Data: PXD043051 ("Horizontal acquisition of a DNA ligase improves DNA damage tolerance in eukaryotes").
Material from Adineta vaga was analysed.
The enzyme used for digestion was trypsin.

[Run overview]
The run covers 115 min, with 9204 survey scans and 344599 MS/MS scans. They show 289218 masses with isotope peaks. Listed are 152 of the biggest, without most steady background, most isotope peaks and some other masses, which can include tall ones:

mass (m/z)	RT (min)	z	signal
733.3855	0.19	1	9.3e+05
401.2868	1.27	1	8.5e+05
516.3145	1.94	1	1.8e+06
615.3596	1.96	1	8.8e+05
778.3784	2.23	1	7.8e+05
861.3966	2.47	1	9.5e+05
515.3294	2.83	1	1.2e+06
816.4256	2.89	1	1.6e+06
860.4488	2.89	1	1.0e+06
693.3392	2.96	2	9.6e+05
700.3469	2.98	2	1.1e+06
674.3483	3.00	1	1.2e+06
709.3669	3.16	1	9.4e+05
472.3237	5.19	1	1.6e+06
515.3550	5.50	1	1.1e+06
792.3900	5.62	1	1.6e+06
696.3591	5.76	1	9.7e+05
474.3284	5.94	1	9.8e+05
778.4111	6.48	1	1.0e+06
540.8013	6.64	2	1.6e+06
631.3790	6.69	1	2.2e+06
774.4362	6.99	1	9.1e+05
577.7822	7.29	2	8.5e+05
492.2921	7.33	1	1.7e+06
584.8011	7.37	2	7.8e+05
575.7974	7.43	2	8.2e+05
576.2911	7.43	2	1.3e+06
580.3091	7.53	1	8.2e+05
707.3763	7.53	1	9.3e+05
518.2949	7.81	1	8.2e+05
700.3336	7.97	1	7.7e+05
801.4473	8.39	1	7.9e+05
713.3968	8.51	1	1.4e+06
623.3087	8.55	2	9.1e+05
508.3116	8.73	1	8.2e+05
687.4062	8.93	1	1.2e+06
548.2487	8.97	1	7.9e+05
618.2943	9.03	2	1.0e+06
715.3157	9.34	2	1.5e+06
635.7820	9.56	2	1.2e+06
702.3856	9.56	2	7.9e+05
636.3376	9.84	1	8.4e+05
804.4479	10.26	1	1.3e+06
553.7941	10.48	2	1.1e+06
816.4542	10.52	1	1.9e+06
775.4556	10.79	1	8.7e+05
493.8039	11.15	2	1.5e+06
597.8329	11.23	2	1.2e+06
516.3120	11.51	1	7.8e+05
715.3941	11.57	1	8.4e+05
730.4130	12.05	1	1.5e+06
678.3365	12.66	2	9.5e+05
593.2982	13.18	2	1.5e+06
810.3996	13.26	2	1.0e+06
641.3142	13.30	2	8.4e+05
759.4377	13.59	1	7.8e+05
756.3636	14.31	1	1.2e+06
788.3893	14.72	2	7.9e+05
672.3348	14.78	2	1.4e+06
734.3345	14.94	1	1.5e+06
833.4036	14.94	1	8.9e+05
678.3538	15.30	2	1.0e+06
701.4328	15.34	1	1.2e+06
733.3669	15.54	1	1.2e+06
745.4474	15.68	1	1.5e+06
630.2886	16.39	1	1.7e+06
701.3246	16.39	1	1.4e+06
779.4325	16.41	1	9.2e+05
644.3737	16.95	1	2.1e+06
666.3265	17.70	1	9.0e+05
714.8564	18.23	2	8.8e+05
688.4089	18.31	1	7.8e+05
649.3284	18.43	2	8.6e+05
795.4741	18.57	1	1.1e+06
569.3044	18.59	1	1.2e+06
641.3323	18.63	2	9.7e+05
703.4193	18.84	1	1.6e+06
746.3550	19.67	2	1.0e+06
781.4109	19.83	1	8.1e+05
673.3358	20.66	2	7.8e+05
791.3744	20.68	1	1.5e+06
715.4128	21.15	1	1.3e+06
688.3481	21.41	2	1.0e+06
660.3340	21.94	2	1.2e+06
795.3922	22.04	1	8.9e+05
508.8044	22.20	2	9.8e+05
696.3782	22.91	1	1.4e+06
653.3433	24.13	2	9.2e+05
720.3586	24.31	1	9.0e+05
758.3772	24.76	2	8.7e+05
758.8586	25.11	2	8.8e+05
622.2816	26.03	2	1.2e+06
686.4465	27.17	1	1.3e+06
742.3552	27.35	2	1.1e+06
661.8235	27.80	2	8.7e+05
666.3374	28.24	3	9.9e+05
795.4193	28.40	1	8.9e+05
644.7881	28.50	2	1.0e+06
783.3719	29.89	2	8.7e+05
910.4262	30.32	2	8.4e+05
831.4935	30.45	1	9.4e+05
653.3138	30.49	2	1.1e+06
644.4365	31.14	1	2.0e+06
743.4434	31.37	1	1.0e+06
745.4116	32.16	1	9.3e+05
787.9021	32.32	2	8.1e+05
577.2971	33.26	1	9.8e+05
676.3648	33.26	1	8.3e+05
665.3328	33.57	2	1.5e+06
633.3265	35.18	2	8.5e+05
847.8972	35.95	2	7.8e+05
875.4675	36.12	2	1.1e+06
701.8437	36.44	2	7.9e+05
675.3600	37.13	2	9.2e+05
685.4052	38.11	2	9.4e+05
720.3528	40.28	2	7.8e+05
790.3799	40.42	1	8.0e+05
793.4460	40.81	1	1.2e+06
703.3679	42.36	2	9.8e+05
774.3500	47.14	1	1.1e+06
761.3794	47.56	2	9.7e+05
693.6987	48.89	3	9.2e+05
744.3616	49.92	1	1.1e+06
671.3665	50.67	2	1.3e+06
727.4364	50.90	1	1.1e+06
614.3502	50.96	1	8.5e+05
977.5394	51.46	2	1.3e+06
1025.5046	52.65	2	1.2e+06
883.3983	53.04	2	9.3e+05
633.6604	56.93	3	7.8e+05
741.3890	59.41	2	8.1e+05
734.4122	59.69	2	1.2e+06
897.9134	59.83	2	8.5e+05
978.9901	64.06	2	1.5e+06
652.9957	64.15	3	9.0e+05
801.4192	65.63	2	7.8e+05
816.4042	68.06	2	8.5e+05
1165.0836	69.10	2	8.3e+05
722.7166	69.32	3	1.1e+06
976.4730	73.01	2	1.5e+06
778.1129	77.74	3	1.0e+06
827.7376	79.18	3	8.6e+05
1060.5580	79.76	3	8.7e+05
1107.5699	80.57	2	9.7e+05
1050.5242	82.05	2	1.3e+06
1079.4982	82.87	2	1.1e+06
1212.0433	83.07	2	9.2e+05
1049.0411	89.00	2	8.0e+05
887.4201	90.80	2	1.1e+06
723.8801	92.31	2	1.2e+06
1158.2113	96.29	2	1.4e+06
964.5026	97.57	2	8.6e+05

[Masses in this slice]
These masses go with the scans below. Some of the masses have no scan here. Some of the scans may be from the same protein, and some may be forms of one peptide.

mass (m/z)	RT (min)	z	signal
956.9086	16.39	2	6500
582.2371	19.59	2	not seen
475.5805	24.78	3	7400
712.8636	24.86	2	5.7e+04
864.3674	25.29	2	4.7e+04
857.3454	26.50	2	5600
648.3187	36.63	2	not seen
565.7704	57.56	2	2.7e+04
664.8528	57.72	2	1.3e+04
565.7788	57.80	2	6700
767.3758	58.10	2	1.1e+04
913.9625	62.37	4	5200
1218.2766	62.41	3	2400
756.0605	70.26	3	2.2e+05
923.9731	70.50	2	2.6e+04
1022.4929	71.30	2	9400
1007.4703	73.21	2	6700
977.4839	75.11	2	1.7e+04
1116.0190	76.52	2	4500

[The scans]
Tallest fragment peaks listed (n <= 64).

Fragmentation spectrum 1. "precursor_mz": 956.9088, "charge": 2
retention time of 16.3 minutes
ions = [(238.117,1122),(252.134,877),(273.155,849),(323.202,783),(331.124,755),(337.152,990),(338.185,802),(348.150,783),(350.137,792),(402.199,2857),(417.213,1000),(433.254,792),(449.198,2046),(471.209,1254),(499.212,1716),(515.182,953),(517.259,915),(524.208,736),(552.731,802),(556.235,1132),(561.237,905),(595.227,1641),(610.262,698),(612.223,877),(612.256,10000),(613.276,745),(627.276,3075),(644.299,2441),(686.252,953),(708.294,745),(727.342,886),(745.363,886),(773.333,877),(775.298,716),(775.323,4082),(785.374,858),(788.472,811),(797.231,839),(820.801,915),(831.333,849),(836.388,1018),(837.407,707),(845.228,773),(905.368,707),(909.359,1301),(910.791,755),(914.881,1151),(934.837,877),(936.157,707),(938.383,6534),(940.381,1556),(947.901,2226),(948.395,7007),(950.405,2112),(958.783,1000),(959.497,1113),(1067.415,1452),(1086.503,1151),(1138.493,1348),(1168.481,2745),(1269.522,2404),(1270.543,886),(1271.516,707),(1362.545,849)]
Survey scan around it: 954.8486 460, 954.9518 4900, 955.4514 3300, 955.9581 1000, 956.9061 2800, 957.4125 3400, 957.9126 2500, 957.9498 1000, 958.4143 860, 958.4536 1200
Proposed peptide: GKSENQTTEYYYC[+57.0215]NR
Confidence in the match: 0.99
Source protein: C2H2-type domain-containing protein (XAT740_LOCUS52209, A0A816DHQ1, Adineta ricciae)
Assigned peaks: 612.256 y_4 | 948.395 precursor-NH3²⁺ | 938.383 y_6 | 775.323 y_5 | 627.276 b_6-NH3 | 402.199 b_4 | 1168.481 y_8 | 644.299 b_6 | 1269.522 y_9 | 947.901 precursor-H2O²⁺ | 449.198 y_3 | 499.212 b_5-NH3 | 595.227 y_4-NH3 | 1067.415 y_7 | 1138.493 b_10 | 561.237 b_10-NH3²⁺ | 727.342 b_7-H2O | 273.155 b_3 | 331.124 internal SEN

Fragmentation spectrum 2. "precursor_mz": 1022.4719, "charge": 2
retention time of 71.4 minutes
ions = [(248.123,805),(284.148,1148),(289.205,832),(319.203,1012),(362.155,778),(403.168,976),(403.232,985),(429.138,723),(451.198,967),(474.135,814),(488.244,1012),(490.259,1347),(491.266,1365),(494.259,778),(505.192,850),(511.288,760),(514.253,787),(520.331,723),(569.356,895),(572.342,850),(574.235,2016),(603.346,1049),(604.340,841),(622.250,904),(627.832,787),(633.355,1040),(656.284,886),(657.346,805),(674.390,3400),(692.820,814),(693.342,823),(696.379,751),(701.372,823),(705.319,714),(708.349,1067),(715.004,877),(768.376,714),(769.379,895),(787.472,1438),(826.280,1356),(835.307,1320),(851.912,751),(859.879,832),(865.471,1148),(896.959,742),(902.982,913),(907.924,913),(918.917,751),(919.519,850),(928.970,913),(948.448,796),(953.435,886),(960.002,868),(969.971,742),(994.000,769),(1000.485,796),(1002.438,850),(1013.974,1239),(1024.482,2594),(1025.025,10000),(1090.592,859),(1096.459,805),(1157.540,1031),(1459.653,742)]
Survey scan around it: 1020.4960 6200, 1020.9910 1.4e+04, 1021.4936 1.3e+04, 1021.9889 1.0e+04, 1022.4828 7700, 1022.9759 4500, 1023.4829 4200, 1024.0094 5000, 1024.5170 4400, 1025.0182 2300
Proposed peptide: C[+57.0215]LENGC[+57.0215]TYQMLAISDLR
Confidence in the match: 0.99
Source protein: C2H2-type domain-containing protein (XAT740_LOCUS52209, A0A816DHQ1, Adineta ricciae)
Assigned peaks: 674.390 y_6 | 574.235 b_5 | 787.472 y_7 | 490.259 y_4 | 835.307 b_7 | 1013.974 precursor-NH3²⁺ | 603.346 y_5 | 403.232 y_3 | 403.168 b_3 | 657.346 y_6-NH3

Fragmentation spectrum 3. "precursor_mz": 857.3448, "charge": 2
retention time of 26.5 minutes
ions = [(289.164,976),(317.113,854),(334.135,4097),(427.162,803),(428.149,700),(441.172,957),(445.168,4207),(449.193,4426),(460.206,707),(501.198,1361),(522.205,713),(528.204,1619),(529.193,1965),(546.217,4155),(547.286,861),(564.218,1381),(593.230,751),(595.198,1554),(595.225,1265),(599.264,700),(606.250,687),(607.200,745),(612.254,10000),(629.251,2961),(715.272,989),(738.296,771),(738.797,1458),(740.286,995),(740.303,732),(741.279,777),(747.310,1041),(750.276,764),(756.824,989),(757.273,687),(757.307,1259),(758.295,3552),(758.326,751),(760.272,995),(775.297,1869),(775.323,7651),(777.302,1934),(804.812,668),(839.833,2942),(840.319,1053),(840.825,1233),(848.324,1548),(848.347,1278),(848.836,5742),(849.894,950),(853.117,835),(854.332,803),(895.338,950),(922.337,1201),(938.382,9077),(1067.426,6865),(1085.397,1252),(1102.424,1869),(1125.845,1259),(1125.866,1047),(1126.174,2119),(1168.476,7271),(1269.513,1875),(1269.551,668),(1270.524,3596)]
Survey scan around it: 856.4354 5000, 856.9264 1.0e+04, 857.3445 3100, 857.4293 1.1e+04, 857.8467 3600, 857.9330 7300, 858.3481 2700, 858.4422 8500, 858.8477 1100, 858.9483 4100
Proposed peptide: SDNQTTEYYYC[+57.0215]NR
Confidence in the match: 0.99
Source protein: C2H2-type domain-containing protein (XAT740_LOCUS52209, A0A816DHQ1, Adineta ricciae)
Assigned peaks: 612.254 y_4 | 938.382 y_6 | 775.323 y_5 | 1168.476 y_8 | 1067.426 y_7 | 848.836 precursor-NH3²⁺ | 449.193 y_3 | 445.168 b_4 | 546.217 b_5 | 758.295 b_7-H2O | 629.251 b_6-H2O | 529.193 b_5-NH3 | 1269.513 y_9 | 1102.424 b_9 | 528.204 b_5-H2O | 848.347 precursor-H2O²⁺ | 595.225 y_4-NH3 | 1085.397 b_9-NH3 | 922.337 b_8-NH3 | 747.310 y_11-H2O²⁺ | 289.164 y_2 | 317.113 b_3 | 427.162 b_4-H2O | 460.206 internal QTTE | 428.149 b_4-NH3 | 804.812 y_12-H2O²⁺

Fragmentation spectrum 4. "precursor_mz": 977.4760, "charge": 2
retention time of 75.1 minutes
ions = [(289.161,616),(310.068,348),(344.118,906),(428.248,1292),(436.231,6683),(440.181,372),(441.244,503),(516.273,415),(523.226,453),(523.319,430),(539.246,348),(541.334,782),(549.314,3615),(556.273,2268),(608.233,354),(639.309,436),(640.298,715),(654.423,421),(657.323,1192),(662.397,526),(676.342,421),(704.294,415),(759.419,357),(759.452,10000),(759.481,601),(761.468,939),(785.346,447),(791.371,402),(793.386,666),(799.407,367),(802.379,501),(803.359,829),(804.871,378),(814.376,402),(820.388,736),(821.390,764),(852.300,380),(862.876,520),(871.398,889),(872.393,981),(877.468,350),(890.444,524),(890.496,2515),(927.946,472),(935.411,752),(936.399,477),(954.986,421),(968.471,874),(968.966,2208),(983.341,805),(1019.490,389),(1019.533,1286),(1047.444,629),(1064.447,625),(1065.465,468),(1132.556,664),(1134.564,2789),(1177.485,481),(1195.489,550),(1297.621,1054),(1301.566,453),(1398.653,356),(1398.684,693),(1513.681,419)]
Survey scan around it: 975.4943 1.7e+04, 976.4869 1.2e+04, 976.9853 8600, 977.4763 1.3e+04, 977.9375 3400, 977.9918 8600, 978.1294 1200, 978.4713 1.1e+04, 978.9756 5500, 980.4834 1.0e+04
Proposed peptide: not identified

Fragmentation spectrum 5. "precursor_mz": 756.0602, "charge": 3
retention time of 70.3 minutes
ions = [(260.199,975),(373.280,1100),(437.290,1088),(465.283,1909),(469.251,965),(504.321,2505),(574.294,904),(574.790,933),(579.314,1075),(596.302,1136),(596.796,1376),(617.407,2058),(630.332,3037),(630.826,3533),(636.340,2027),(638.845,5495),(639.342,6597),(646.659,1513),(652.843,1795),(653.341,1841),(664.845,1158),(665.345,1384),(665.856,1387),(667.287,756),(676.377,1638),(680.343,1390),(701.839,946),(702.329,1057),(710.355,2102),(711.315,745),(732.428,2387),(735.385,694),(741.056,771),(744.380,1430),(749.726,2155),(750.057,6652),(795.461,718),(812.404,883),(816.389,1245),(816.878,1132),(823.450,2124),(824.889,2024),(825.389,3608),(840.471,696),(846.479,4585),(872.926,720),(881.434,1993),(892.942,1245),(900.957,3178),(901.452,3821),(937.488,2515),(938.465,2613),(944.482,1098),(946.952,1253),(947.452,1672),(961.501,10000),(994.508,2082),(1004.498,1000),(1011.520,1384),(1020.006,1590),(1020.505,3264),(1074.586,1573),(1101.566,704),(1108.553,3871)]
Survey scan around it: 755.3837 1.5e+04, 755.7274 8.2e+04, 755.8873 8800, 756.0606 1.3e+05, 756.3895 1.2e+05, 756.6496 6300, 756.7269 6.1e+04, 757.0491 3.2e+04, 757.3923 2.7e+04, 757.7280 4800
Proposed peptide: no confident match

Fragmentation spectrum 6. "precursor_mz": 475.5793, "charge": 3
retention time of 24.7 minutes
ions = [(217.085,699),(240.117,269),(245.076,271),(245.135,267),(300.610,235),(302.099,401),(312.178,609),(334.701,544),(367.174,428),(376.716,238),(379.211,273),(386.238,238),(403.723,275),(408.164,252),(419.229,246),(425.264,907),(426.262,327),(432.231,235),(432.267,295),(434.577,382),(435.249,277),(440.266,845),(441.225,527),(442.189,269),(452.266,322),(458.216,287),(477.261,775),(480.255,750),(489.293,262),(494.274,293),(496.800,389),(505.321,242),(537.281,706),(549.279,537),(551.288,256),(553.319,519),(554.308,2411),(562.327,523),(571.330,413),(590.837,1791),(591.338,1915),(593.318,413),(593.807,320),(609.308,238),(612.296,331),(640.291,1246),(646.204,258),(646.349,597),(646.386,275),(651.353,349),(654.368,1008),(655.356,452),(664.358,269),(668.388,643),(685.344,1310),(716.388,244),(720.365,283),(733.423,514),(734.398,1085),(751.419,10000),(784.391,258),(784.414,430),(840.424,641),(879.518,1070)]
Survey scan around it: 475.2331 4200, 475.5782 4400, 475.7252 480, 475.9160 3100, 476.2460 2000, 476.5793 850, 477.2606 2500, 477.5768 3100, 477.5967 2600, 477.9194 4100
Proposed peptide: DEGMLKPTQLHR
Confidence in the match: 0.99
Source protein: C2H2-type domain-containing protein (XAT740_LOCUS52209, A0A816DHQ1, Adineta ricciae)
Assigned peaks: 751.419 y_6 | 591.338 y_10²⁺+i | 590.837 y_10²⁺ | 734.398 y_6-NH3 | 879.518 y_7 | 654.368 y_5 | 425.264 y_3 | 440.266 y_7²⁺ | 217.085 a_2 | 312.178 y_2 | 646.349 y_11-H2O²⁺ | 562.327 y_9²⁺ | 553.319 y_4 | 733.423 y_6-H2O | 655.356 y_11²⁺ | 302.099 b_3 | 496.800 y_8²⁺ | 379.211 internal QLH | 245.076 b_2
Apparently also in the isolation window: THGAIC[+57.0215]VMLEHR/3 at m/z 475.24, with 367.174 b_4 | 480.255 b_5 | 554.308 y_4 | 640.291 b_6 | 685.344 y_5 | 784.414 y_6

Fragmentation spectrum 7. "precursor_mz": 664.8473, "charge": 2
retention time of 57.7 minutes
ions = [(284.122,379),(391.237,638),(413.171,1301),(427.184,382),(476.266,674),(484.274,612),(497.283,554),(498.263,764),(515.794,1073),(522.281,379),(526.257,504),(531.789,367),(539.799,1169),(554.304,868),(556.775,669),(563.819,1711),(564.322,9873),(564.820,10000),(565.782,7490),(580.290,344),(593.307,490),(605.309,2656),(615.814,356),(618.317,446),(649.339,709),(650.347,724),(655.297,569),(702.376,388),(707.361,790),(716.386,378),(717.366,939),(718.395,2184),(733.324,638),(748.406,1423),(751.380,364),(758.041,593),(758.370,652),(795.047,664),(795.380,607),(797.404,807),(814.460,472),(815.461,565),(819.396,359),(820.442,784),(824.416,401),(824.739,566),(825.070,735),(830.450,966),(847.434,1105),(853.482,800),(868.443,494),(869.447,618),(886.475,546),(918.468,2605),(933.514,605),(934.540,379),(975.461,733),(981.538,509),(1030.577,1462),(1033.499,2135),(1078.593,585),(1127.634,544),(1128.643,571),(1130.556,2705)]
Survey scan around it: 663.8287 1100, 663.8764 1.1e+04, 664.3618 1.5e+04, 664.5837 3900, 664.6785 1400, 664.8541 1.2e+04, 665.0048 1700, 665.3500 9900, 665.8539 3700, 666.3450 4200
Proposed peptide: VVPDAEIEAMVR
Confidence in the match: 0.99
Source protein: EF-hand domain-containing protein (EDS130_LOCUS22227, A0A814NS07, Adineta ricciae)
Assigned peaks: 565.782 y_10²⁺ | 1130.556 y_10 | 605.309 y_5 | 918.468 y_8 | 718.395 y_6 | 1033.499 y_9 | 413.171 internal PDAE | 847.434 y_7 | 476.266 y_4 | 556.775 y_10-H2O²⁺ | 655.297 internal PDAEIE | 284.122 internal PDA

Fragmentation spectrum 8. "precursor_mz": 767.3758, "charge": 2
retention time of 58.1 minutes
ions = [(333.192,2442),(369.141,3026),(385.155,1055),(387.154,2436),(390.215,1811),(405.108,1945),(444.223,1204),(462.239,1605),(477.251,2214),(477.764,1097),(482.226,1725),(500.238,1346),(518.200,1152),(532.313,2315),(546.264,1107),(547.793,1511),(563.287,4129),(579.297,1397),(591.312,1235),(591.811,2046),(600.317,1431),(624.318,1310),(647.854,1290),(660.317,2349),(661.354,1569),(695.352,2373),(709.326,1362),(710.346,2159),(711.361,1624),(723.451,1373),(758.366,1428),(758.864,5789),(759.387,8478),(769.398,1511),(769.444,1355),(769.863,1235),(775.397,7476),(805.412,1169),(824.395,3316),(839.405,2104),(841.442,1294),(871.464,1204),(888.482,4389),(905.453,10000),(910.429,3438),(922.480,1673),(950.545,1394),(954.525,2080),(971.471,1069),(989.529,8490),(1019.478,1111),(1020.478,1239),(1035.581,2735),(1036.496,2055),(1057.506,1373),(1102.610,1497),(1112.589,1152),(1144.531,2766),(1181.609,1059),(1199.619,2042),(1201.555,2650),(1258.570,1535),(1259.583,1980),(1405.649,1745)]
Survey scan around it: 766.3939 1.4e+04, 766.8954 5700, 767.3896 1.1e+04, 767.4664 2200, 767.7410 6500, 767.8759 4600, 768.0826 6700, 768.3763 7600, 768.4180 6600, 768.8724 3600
Proposed peptide: KFNSFAEFTEWK
Confidence in the match: 0.99
Source protein: C2H2-type domain-containing protein (XAT740_LOCUS52209, A0A816DHQ1, Adineta ricciae)
Assigned peaks: 758.864 precursor-NH3²⁺ | 563.287 y_4 | 910.429 y_7 | 824.395 b_7 | 1144.531 y_9 | 1201.555 b_10 | 333.192 y_2 | 695.352 b_6 | 477.251 b_4 | 710.346 y_5 | 839.405 y_6 | 1259.583 y_10+i | 390.215 b_3 | 1405.649 y_11 | 462.239 y_3 | 1258.570 y_10 | 758.366 precursor-H2O²⁺ | 1057.506 y_8 | 624.318 b_5 | 444.223 y_3-H2O | 546.264 y_4-NH3 | 971.471 b_8
Apparently also in the isolation window: AC[+57.0215]GVTRPVISASITINEGSQLK/3 at m/z 767.75, with 532.313 y_5 | 661.354 y_6 | 775.397 y_7 | 841.442 b_8 | 888.482 y_8 | 954.525 b_9 | 989.529 y_9 | 1102.610 y_10 | 1112.589 b_11 | 1199.619 b_12

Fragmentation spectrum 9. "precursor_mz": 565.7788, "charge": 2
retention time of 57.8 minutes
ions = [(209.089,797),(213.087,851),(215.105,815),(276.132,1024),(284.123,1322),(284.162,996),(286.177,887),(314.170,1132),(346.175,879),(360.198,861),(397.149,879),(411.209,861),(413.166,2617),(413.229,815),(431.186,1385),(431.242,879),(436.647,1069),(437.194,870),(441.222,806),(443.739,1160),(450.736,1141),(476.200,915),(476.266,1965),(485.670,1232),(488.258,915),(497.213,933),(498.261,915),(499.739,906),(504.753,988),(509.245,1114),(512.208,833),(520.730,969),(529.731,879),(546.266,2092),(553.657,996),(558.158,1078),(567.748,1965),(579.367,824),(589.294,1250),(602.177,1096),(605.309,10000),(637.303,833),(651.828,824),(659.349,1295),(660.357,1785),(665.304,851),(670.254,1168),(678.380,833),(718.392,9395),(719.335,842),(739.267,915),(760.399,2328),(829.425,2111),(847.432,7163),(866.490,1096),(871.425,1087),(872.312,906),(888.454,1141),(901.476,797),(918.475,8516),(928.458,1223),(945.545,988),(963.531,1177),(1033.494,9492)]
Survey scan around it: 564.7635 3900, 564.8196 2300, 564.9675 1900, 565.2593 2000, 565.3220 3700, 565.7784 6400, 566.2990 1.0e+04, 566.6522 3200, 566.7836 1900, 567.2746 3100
Against scan 7, this peptide measures about 198.14 Da lighter. Shared peaks include scan 7's y_4, y_5, y_6, y_7, y_8 and y_9.
Proposed peptide: PDAEIEAMVR
Confidence in the match: 0.99
Source protein: EF-hand domain-containing protein (EDS130_LOCUS22227, A0A814NS07, Adineta ricciae)
Assigned peaks: 605.309 y_5 | 1033.494 y_9 | 718.392 y_6 | 918.475 y_8 | 847.432 y_7 | 413.166 b_4 | 829.425 y_7-H2O | 476.266 y_4 | 284.123 b_3 | 450.736 y_8-H2O²⁺ | 314.170 internal AEI | 213.087 b_2

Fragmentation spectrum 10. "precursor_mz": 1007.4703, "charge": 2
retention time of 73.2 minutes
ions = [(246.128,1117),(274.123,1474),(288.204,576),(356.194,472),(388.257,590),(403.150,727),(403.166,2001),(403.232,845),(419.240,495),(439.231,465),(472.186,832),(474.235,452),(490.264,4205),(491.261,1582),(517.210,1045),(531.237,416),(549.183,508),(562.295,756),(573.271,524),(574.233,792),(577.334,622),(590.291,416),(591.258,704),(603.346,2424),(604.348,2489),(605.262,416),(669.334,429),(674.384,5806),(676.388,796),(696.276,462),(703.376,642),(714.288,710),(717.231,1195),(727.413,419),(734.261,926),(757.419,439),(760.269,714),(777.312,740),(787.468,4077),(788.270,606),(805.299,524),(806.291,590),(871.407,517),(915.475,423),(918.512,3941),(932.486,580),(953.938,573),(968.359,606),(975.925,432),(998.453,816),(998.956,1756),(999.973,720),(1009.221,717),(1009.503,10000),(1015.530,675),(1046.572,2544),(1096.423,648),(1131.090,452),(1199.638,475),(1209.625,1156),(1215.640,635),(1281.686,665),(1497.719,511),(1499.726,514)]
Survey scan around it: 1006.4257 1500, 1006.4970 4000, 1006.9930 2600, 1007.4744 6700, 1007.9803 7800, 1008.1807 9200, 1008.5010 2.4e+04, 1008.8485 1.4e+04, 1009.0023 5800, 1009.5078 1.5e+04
Proposed peptide: C[+57.0215]LENGC[+57.0215]AYQMLAISDLR
Confidence in the match: 0.99
Source protein: a variant or close relative of C2H2-type domain-containing protein (XAT740_LOCUS52209, A0A816DHQ1, Adineta ricciae)
Assigned peaks: 674.384 y_6 | 490.264 y_4 | 787.468 y_7 | 918.512 y_8 | 1046.572 y_9 | 603.346 y_5 | 403.166 b_3 | 998.956 precursor-NH3²⁺ | 274.123 b_2 | 717.231 b_6-NH3 | 1209.625 y_10 | 246.128 a_2 | 517.210 b_4 | 734.261 b_6 | 403.232 y_3 | 998.453 precursor-H2O²⁺ | 574.233 b_5 | 1096.423 b_9 | 788.270 b_7-NH3 | 968.359 b_8 | 288.204 y_2 | 805.299 b_7 | 1497.719 y_13

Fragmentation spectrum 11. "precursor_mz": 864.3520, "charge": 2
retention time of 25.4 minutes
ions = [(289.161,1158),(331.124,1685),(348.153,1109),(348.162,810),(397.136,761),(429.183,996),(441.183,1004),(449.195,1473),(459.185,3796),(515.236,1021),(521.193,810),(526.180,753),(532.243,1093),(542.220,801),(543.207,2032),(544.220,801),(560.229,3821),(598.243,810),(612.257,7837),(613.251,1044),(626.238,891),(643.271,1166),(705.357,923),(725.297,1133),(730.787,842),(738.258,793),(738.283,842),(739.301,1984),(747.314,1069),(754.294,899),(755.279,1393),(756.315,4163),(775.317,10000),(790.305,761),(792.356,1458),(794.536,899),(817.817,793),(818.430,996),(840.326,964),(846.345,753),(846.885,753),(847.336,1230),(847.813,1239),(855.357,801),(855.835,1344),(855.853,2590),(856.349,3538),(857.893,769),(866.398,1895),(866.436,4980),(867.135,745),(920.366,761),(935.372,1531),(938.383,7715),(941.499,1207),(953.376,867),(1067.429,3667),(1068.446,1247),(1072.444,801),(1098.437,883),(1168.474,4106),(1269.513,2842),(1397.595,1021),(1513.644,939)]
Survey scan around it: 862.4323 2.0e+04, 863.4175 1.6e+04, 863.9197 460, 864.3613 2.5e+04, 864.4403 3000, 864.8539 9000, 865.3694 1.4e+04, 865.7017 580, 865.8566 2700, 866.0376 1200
Relative to scan 1, the neutral mass is about 185.11 Da lighter. Recurring here: that scan's y_3, y_4, y_5, y_6, y_7, y_8 and y_9. Moved by the same mass: that scan's b_6 to 459.185 (b_4 here), b_10 to 953.376 (b_8 here).
Proposed peptide: SENQTTEYYYC[+57.0215]NR
Confidence in the match: 0.99
Source protein: C2H2-type domain-containing protein (XAT740_LOCUS52209, A0A816DHQ1, Adineta ricciae)
Assigned peaks: 775.317 y_5 | 612.257 y_4 | 938.383 y_6 | 756.315 y_11²⁺ | 1168.474 y_8 | 560.229 b_5 | 459.185 b_4 | 1067.429 y_7 | 1269.513 y_9 | 543.207 b_5-NH3 | 331.124 b_3 | 935.372 b_8-H2O | 449.195 y_3 | 855.835 precursor-NH3²⁺ | 643.271 b_6-H2O | 289.161 y_2 | 747.314 y_11-H2O²⁺ | 1397.595 y_10 | 1098.437 b_9-H2O | 953.376 b_8 | 542.220 b_5-H2O | 855.357 precursor-H2O²⁺

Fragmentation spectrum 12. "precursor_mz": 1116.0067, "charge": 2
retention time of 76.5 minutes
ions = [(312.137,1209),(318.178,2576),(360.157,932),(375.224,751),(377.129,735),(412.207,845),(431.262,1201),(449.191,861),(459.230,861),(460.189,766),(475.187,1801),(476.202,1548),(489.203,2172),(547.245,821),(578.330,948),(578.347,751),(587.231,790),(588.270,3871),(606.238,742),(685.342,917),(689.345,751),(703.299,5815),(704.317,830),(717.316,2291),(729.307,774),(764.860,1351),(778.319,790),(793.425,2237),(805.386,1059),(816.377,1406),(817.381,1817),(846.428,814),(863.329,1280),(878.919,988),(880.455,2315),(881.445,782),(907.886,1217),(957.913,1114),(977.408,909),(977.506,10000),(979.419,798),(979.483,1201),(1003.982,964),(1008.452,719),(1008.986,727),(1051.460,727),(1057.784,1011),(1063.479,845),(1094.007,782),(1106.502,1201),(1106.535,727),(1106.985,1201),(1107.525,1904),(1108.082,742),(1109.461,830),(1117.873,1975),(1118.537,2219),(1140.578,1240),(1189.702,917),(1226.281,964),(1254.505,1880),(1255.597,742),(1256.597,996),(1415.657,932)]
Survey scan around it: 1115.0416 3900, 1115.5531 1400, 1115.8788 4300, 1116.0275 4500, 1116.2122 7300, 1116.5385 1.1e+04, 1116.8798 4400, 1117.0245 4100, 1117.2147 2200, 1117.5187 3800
Proposed peptide: VEDMIDLC[+57.0215]DYPNSQFVTGK
Confidence in the match: 0.90
Source protein: Chloride channel protein (JYZ213_LOCUS13192, A0A814CZV0, Adineta steineri)
Assigned peaks: 977.506 y_9 | 703.299 b_6 | 588.270 b_5 | 880.455 y_8 | 489.203 internal EDMI | 1254.505 b_10 | 475.187 b_4 | 816.377 b_7 | 764.860 y_13²⁺ | 1140.578 y_10 | 1256.597 y_11+i | 878.919 y_15²⁺ | 360.157 internal DMI | 1255.597 y_11

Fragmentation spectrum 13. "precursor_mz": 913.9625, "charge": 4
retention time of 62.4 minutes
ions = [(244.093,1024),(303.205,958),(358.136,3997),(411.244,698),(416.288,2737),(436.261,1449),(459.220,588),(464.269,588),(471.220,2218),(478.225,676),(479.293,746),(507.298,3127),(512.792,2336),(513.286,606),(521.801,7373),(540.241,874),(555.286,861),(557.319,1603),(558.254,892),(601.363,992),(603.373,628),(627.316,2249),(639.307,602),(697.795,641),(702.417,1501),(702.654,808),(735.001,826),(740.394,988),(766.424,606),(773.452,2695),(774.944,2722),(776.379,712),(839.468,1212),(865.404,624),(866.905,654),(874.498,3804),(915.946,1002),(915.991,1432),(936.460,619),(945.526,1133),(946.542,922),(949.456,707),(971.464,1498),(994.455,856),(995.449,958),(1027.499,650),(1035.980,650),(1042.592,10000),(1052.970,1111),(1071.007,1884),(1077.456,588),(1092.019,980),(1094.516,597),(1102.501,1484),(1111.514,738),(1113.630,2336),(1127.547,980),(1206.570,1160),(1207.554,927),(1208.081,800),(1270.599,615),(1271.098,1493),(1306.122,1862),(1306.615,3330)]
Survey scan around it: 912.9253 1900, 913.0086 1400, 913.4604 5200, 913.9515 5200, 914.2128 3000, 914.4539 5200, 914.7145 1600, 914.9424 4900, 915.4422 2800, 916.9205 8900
Proposed peptide: NDQISVQYYPTHYGHTAEPPLQAPATATNAIVGK
Confidence in the match: 0.90
Source protein: C2H2-type domain-containing protein (XAT740_LOCUS52209, A0A816DHQ1, Adineta ricciae)
Assigned peaks: 1042.592 y_11 | 521.801 y_11²⁺ | 358.136 b_3 | 874.498 y_9 | 1306.615 b_23²⁺+i | 416.288 y_4 | 774.944 y_16²⁺ | 773.452 y_8 | 512.792 y_11-H2O²⁺ | 1113.630 y_12 | 471.220 b_4 | 1306.122 b_23²⁺ | 557.319 y_12²⁺ | 702.417 y_7 | 1271.098 b_22²⁺+i | 839.468 y_17²⁺ | 1206.570 b_21²⁺ | 1052.970 b_18²⁺ | 244.093 internal DQ | 601.363 y_6 | 303.205 y_3 | 558.254 b_5 | 540.241 b_5-H2O | 1111.514 b_9 | 1270.599 b_22²⁺ | 513.286 y_11-NH3²⁺ | 766.424 y_16-NH3²⁺ | 639.307 b_6-H2O | 464.269 y_10-H2O²⁺

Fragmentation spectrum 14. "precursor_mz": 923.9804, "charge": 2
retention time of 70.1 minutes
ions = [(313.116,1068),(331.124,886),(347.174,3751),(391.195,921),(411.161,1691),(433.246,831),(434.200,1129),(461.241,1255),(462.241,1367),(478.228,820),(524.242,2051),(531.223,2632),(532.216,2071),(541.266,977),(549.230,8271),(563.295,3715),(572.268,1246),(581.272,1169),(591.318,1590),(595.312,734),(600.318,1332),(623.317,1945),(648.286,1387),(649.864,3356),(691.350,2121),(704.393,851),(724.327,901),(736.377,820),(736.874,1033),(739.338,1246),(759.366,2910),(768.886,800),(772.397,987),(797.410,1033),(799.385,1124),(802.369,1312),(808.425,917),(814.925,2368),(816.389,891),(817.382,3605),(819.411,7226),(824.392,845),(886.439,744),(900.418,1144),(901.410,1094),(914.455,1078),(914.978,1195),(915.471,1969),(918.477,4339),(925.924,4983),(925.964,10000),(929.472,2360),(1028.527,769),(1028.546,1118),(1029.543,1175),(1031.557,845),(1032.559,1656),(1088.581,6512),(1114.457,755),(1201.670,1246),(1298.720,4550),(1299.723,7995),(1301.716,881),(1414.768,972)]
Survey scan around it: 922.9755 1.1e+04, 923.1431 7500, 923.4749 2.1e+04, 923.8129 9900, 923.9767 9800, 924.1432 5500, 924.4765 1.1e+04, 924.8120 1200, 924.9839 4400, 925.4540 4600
Proposed peptide: FAQSDPIGLVQQTTWR
Confidence in the match: 0.99
Source protein: Phosphoinositide phospholipase C (EDS130_LOCUS13911, A0A814ZE73, Adineta ricciae)
Assigned peaks: 549.230 b_5 | 819.411 y_6 | 1088.581 y_9 | 1298.720 y_11 | 918.477 y_7 | 347.174 b_3 | 563.295 y_4 | 649.864 y_11²⁺ | 759.366 b_7 | 531.223 b_5-H2O | 814.925 y_14²⁺ | 929.472 b_9 | 691.350 y_5 | 915.471 precursor-NH3²⁺ | 462.241 y_3 | 1201.670 y_10 | 914.978 precursor-H2O²⁺ | 1029.543 b_10+i | 434.200 b_4 | 1028.546 b_10 | 313.116 internal QSD-H2O | 816.389 b_8 | 331.124 internal QSD | 1031.557 y_8

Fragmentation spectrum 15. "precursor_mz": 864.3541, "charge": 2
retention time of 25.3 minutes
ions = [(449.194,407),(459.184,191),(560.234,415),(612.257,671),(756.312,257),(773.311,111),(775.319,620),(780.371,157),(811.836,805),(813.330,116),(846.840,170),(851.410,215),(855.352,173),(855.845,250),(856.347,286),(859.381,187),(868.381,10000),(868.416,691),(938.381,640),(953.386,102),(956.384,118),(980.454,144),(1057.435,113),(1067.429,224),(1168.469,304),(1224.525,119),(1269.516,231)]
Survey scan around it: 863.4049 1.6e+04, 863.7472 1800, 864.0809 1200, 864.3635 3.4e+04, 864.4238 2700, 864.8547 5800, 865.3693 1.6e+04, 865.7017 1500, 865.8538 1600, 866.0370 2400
Same precursor as scan 11 and at about the same time. Shared peaks include that scan's y_3, y_4, y_5, y_6, y_7, y_8, y_9 and y_11²⁺.
Proposed peptide: SENQTTEYYYC[+57.0215]NR
Confidence in the match: 0.99
Source protein: C2H2-type domain-containing protein (XAT740_LOCUS52209, A0A816DHQ1, Adineta ricciae)
Assigned peaks: 811.836 y_12-H2O²⁺ | 612.257 y_4 | 938.381 y_6 | 775.319 y_5 | 560.234 b_5 | 449.194 y_3 | 1168.469 y_8 | 856.347 precursor-NH3²⁺+i | 756.312 y_11²⁺ | 855.845 precursor-NH3²⁺ | 1269.516 y_9 | 1067.429 y_7 | 459.184 b_4 | 855.352 precursor-H2O²⁺ | 953.386 b_8

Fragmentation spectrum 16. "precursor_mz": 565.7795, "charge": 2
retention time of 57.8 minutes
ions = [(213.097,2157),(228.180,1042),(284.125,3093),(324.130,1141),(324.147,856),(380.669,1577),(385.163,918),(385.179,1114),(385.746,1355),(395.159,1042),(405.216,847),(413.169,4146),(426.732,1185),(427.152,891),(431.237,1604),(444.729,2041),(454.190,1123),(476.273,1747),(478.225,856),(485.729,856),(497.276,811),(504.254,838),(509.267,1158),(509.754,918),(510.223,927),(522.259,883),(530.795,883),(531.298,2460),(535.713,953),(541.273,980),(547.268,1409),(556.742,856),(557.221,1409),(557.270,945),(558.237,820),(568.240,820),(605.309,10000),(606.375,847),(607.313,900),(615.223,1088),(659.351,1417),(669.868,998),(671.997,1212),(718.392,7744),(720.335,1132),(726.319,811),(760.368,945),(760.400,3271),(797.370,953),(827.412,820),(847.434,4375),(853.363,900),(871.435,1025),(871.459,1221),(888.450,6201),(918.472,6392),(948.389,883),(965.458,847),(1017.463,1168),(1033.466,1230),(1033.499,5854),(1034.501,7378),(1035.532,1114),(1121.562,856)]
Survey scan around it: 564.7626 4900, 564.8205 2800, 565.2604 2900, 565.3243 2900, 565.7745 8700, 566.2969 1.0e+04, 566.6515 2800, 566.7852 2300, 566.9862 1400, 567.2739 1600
Same precursor as scan 9 and at about the same time. Shared peaks include that scan's b_3, b_4, y_5, y_6, y_7, y_8 and y_9.
Proposed peptide: PDAEIEAMVR
Confidence in the match: 0.99
Source protein: EF-hand domain-containing protein (EDS130_LOCUS22227, A0A814NS07, Adineta ricciae)
Assigned peaks: 605.309 y_5 | 718.392 y_6 | 1034.501 y_9+i | 918.472 y_8 | 1033.499 y_9 | 847.434 y_7 | 413.169 b_4 | 284.125 b_3 | 395.159 b_4-H2O | 557.270 precursor-NH3²⁺

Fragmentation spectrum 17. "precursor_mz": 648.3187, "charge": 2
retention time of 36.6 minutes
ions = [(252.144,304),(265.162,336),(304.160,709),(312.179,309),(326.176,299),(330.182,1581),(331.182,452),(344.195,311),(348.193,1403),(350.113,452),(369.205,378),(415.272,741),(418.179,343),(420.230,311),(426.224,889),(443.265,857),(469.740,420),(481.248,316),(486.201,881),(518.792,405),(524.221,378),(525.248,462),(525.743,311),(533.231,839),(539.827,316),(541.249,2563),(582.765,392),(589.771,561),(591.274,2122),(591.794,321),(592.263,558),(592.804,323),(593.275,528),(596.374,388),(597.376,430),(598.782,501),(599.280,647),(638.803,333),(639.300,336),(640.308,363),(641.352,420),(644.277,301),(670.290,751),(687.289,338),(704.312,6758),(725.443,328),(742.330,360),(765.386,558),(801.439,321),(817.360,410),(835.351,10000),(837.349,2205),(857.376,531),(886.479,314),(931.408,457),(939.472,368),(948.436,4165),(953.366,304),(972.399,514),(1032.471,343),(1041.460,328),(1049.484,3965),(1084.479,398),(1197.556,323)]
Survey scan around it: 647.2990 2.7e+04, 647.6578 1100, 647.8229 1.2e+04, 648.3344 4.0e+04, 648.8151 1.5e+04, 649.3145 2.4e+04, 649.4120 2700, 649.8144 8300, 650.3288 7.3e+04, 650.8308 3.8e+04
Proposed peptide: VFTIMYDNHR
Confidence in the match: 0.99
Source protein: Phosphoinositide phospholipase C (EDS130_LOCUS13911, A0A814ZE73, Adineta ricciae)
Assigned peaks: 835.351 y_6 | 704.312 y_5 | 948.436 y_7 | 1049.484 y_8 | 541.249 y_4 | 330.182 b_3-H2O | 348.193 b_3 | 426.224 y_3 | 443.265 b_4-H2O | 599.280 y_9²⁺+i | 589.771 y_9-H2O²⁺ | 598.782 y_9²⁺ | 525.248 y_8²⁺ | 931.408 y_7-NH3 | 524.221 y_4-NH3 | 418.179 y_6²⁺ | 1032.471 y_8-NH3 | 687.289 y_5-NH3 | 312.179 y_2

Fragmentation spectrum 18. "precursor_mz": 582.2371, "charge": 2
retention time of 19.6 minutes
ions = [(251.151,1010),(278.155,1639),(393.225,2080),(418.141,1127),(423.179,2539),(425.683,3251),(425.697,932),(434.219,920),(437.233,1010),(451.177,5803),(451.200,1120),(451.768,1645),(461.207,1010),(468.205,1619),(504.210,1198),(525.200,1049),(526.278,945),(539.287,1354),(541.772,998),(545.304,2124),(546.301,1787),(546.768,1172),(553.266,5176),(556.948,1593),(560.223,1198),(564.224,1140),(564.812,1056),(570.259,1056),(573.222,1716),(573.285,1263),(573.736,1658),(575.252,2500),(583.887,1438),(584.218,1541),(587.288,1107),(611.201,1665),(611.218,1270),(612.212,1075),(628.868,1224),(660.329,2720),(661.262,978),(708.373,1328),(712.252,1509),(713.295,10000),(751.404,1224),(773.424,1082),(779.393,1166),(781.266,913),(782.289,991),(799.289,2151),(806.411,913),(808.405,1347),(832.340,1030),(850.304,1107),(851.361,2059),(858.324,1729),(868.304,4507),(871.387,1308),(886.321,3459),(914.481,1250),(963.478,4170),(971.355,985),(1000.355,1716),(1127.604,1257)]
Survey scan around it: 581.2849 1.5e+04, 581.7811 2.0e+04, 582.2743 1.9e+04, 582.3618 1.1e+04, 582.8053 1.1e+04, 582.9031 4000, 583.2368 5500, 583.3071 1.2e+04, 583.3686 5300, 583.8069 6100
Proposed peptide: C[+39.9949]GIHC[+57.0215]TSSMK
Confidence in the match: 0.70
Source protein: C2H2-type domain-containing protein (XAT740_LOCUS52209, A0A816DHQ1, Adineta ricciae), if the peptide is right
Assigned peaks: 713.295 y_6 | 451.177 b_4 | 553.266 y_5 | 868.304 b_8-H2O | 886.321 b_8 | 425.683 y_7²⁺ | 423.179 a_4 | 799.289 b_7 | 858.324 a_8 | 611.201 b_5 | 278.155 y_2 | 468.205 internal GIHC[+57.0215] | 712.252 b_6 | 832.340 y_7-H2O

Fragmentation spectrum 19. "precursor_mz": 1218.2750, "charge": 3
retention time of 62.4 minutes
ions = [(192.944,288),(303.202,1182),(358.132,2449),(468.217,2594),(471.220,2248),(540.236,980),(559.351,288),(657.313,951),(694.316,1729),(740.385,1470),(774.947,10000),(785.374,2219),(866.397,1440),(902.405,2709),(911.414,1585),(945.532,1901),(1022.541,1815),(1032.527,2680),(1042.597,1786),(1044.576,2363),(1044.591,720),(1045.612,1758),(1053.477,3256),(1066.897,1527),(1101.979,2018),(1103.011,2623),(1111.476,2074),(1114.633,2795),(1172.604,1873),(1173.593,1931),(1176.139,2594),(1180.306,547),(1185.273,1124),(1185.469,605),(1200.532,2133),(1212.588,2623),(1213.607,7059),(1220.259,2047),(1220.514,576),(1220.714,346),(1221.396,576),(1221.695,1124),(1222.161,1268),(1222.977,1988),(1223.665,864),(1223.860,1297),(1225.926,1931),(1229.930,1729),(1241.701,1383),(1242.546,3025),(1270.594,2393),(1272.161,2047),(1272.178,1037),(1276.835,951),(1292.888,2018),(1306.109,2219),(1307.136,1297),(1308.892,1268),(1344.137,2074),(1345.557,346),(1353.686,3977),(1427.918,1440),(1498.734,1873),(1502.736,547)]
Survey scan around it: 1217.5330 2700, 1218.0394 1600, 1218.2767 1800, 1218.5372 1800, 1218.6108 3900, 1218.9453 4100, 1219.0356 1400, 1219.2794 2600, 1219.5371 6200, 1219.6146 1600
Same neutral mass as scan 13, at another charge and at about the same time. Recurring here: scan 13's b_3, b_4, b_22²⁺, b_23²⁺, y_3, y_11 and y_16²⁺.
Proposed peptide: NDQISVQYYPTHYGHTAEPPLQAPATATNAIVGK
Confidence in the match: 0.90
Source protein: C2H2-type domain-containing protein (XAT740_LOCUS52209, A0A816DHQ1, Adineta ricciae)
Assigned peaks: 774.947 y_16²⁺ | 902.405 b_15²⁺ | 1212.588 precursor-NH3³⁺ | 358.132 b_3 | 1270.594 b_22²⁺ | 471.220 b_4 | 785.374 b_7 | 1306.109 b_23²⁺ | 945.532 y_10 | 1172.604 y_23²⁺ | 1498.734 y_28²⁺ | 1022.541 y_21²⁺ | 1042.597 y_11 | 1241.701 y_13 | 303.202 y_3 | 540.236 b_5-H2O | 657.313 b_6 | 1223.665 y_13-H2O

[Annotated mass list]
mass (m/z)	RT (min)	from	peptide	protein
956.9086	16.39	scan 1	GKSENQTTEYYYC[+57.0215]NR	C2H2-type domain-containing protein (A0A816DHQ1)
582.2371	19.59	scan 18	C[+39.9949]GIHC[+57.0215]TSSMK (uncertain)	C2H2-type domain-containing protein (A0A816DHQ1), if the peptide is right
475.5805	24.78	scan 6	DEGMLKPTQLHR	C2H2-type domain-containing protein (A0A816DHQ1)
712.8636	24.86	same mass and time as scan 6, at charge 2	DEGMLKPTQLHR	C2H2-type domain-containing protein (A0A816DHQ1)
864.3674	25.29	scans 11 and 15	SENQTTEYYYC[+57.0215]NR	C2H2-type domain-containing protein (A0A816DHQ1)
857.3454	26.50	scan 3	SDNQTTEYYYC[+57.0215]NR	C2H2-type domain-containing protein (A0A816DHQ1)
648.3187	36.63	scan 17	VFTIMYDNHR	Phosphoinositide phospholipase C (A0A814ZE73)
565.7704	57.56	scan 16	PDAEIEAMVR	EF-hand domain-containing protein (A0A814NS07)
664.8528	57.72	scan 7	VVPDAEIEAMVR	EF-hand domain-containing protein (A0A814NS07)
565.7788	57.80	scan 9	PDAEIEAMVR	EF-hand domain-containing protein (A0A814NS07)
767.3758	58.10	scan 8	KFNSFAEFTEWK	C2H2-type domain-containing protein (A0A816DHQ1)
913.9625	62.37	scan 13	NDQISVQYYPTHYGHTAEPPLQAPATATNAIVGK	C2H2-type domain-containing protein (A0A816DHQ1)
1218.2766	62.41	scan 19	NDQISVQYYPTHYGHTAEPPLQAPATATNAIVGK	C2H2-type domain-containing protein (A0A816DHQ1)
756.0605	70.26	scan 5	unknown	-
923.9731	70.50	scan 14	FAQSDPIGLVQQTTWR	Phosphoinositide phospholipase C (A0A814ZE73)
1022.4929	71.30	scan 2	C[+57.0215]LENGC[+57.0215]TYQMLAISDLR	C2H2-type domain-containing protein (A0A816DHQ1)
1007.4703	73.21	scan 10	C[+57.0215]LENGC[+57.0215]AYQMLAISDLR	a variant or close relative of C2H2-type domain-containing protein (A0A816DHQ1)
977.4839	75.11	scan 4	unknown	-
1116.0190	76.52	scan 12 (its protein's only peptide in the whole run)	VEDMIDLC[+57.0215]DYPNSQFVTGK	Chloride channel protein (A0A814CZV0) (rests on one peptide)

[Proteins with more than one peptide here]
- Scans 1, 2, 3, 6, 8, 10, 11, 13, 15 and 19: 8 peptides of C2H2-type domain-containing protein (XAT740_LOCUS52209, A0A816DHQ1, Adineta ricciae) or of its close relatives. Scan 18 may belong here too.
- Scans 7, 9 and 16: 2 peptides of EF-hand domain-containing protein (EDS130_LOCUS22227, A0A814NS07, Adineta ricciae). These scans cover residues 64-75 of its 170 residues.
- Scans 14 and 17: 2 peptides of Phosphoinositide phospholipase C (EDS130_LOCUS13911, A0A814ZE73, Adineta ricciae). These scans cover residues 93-102 and 522-537 of its 769 residues.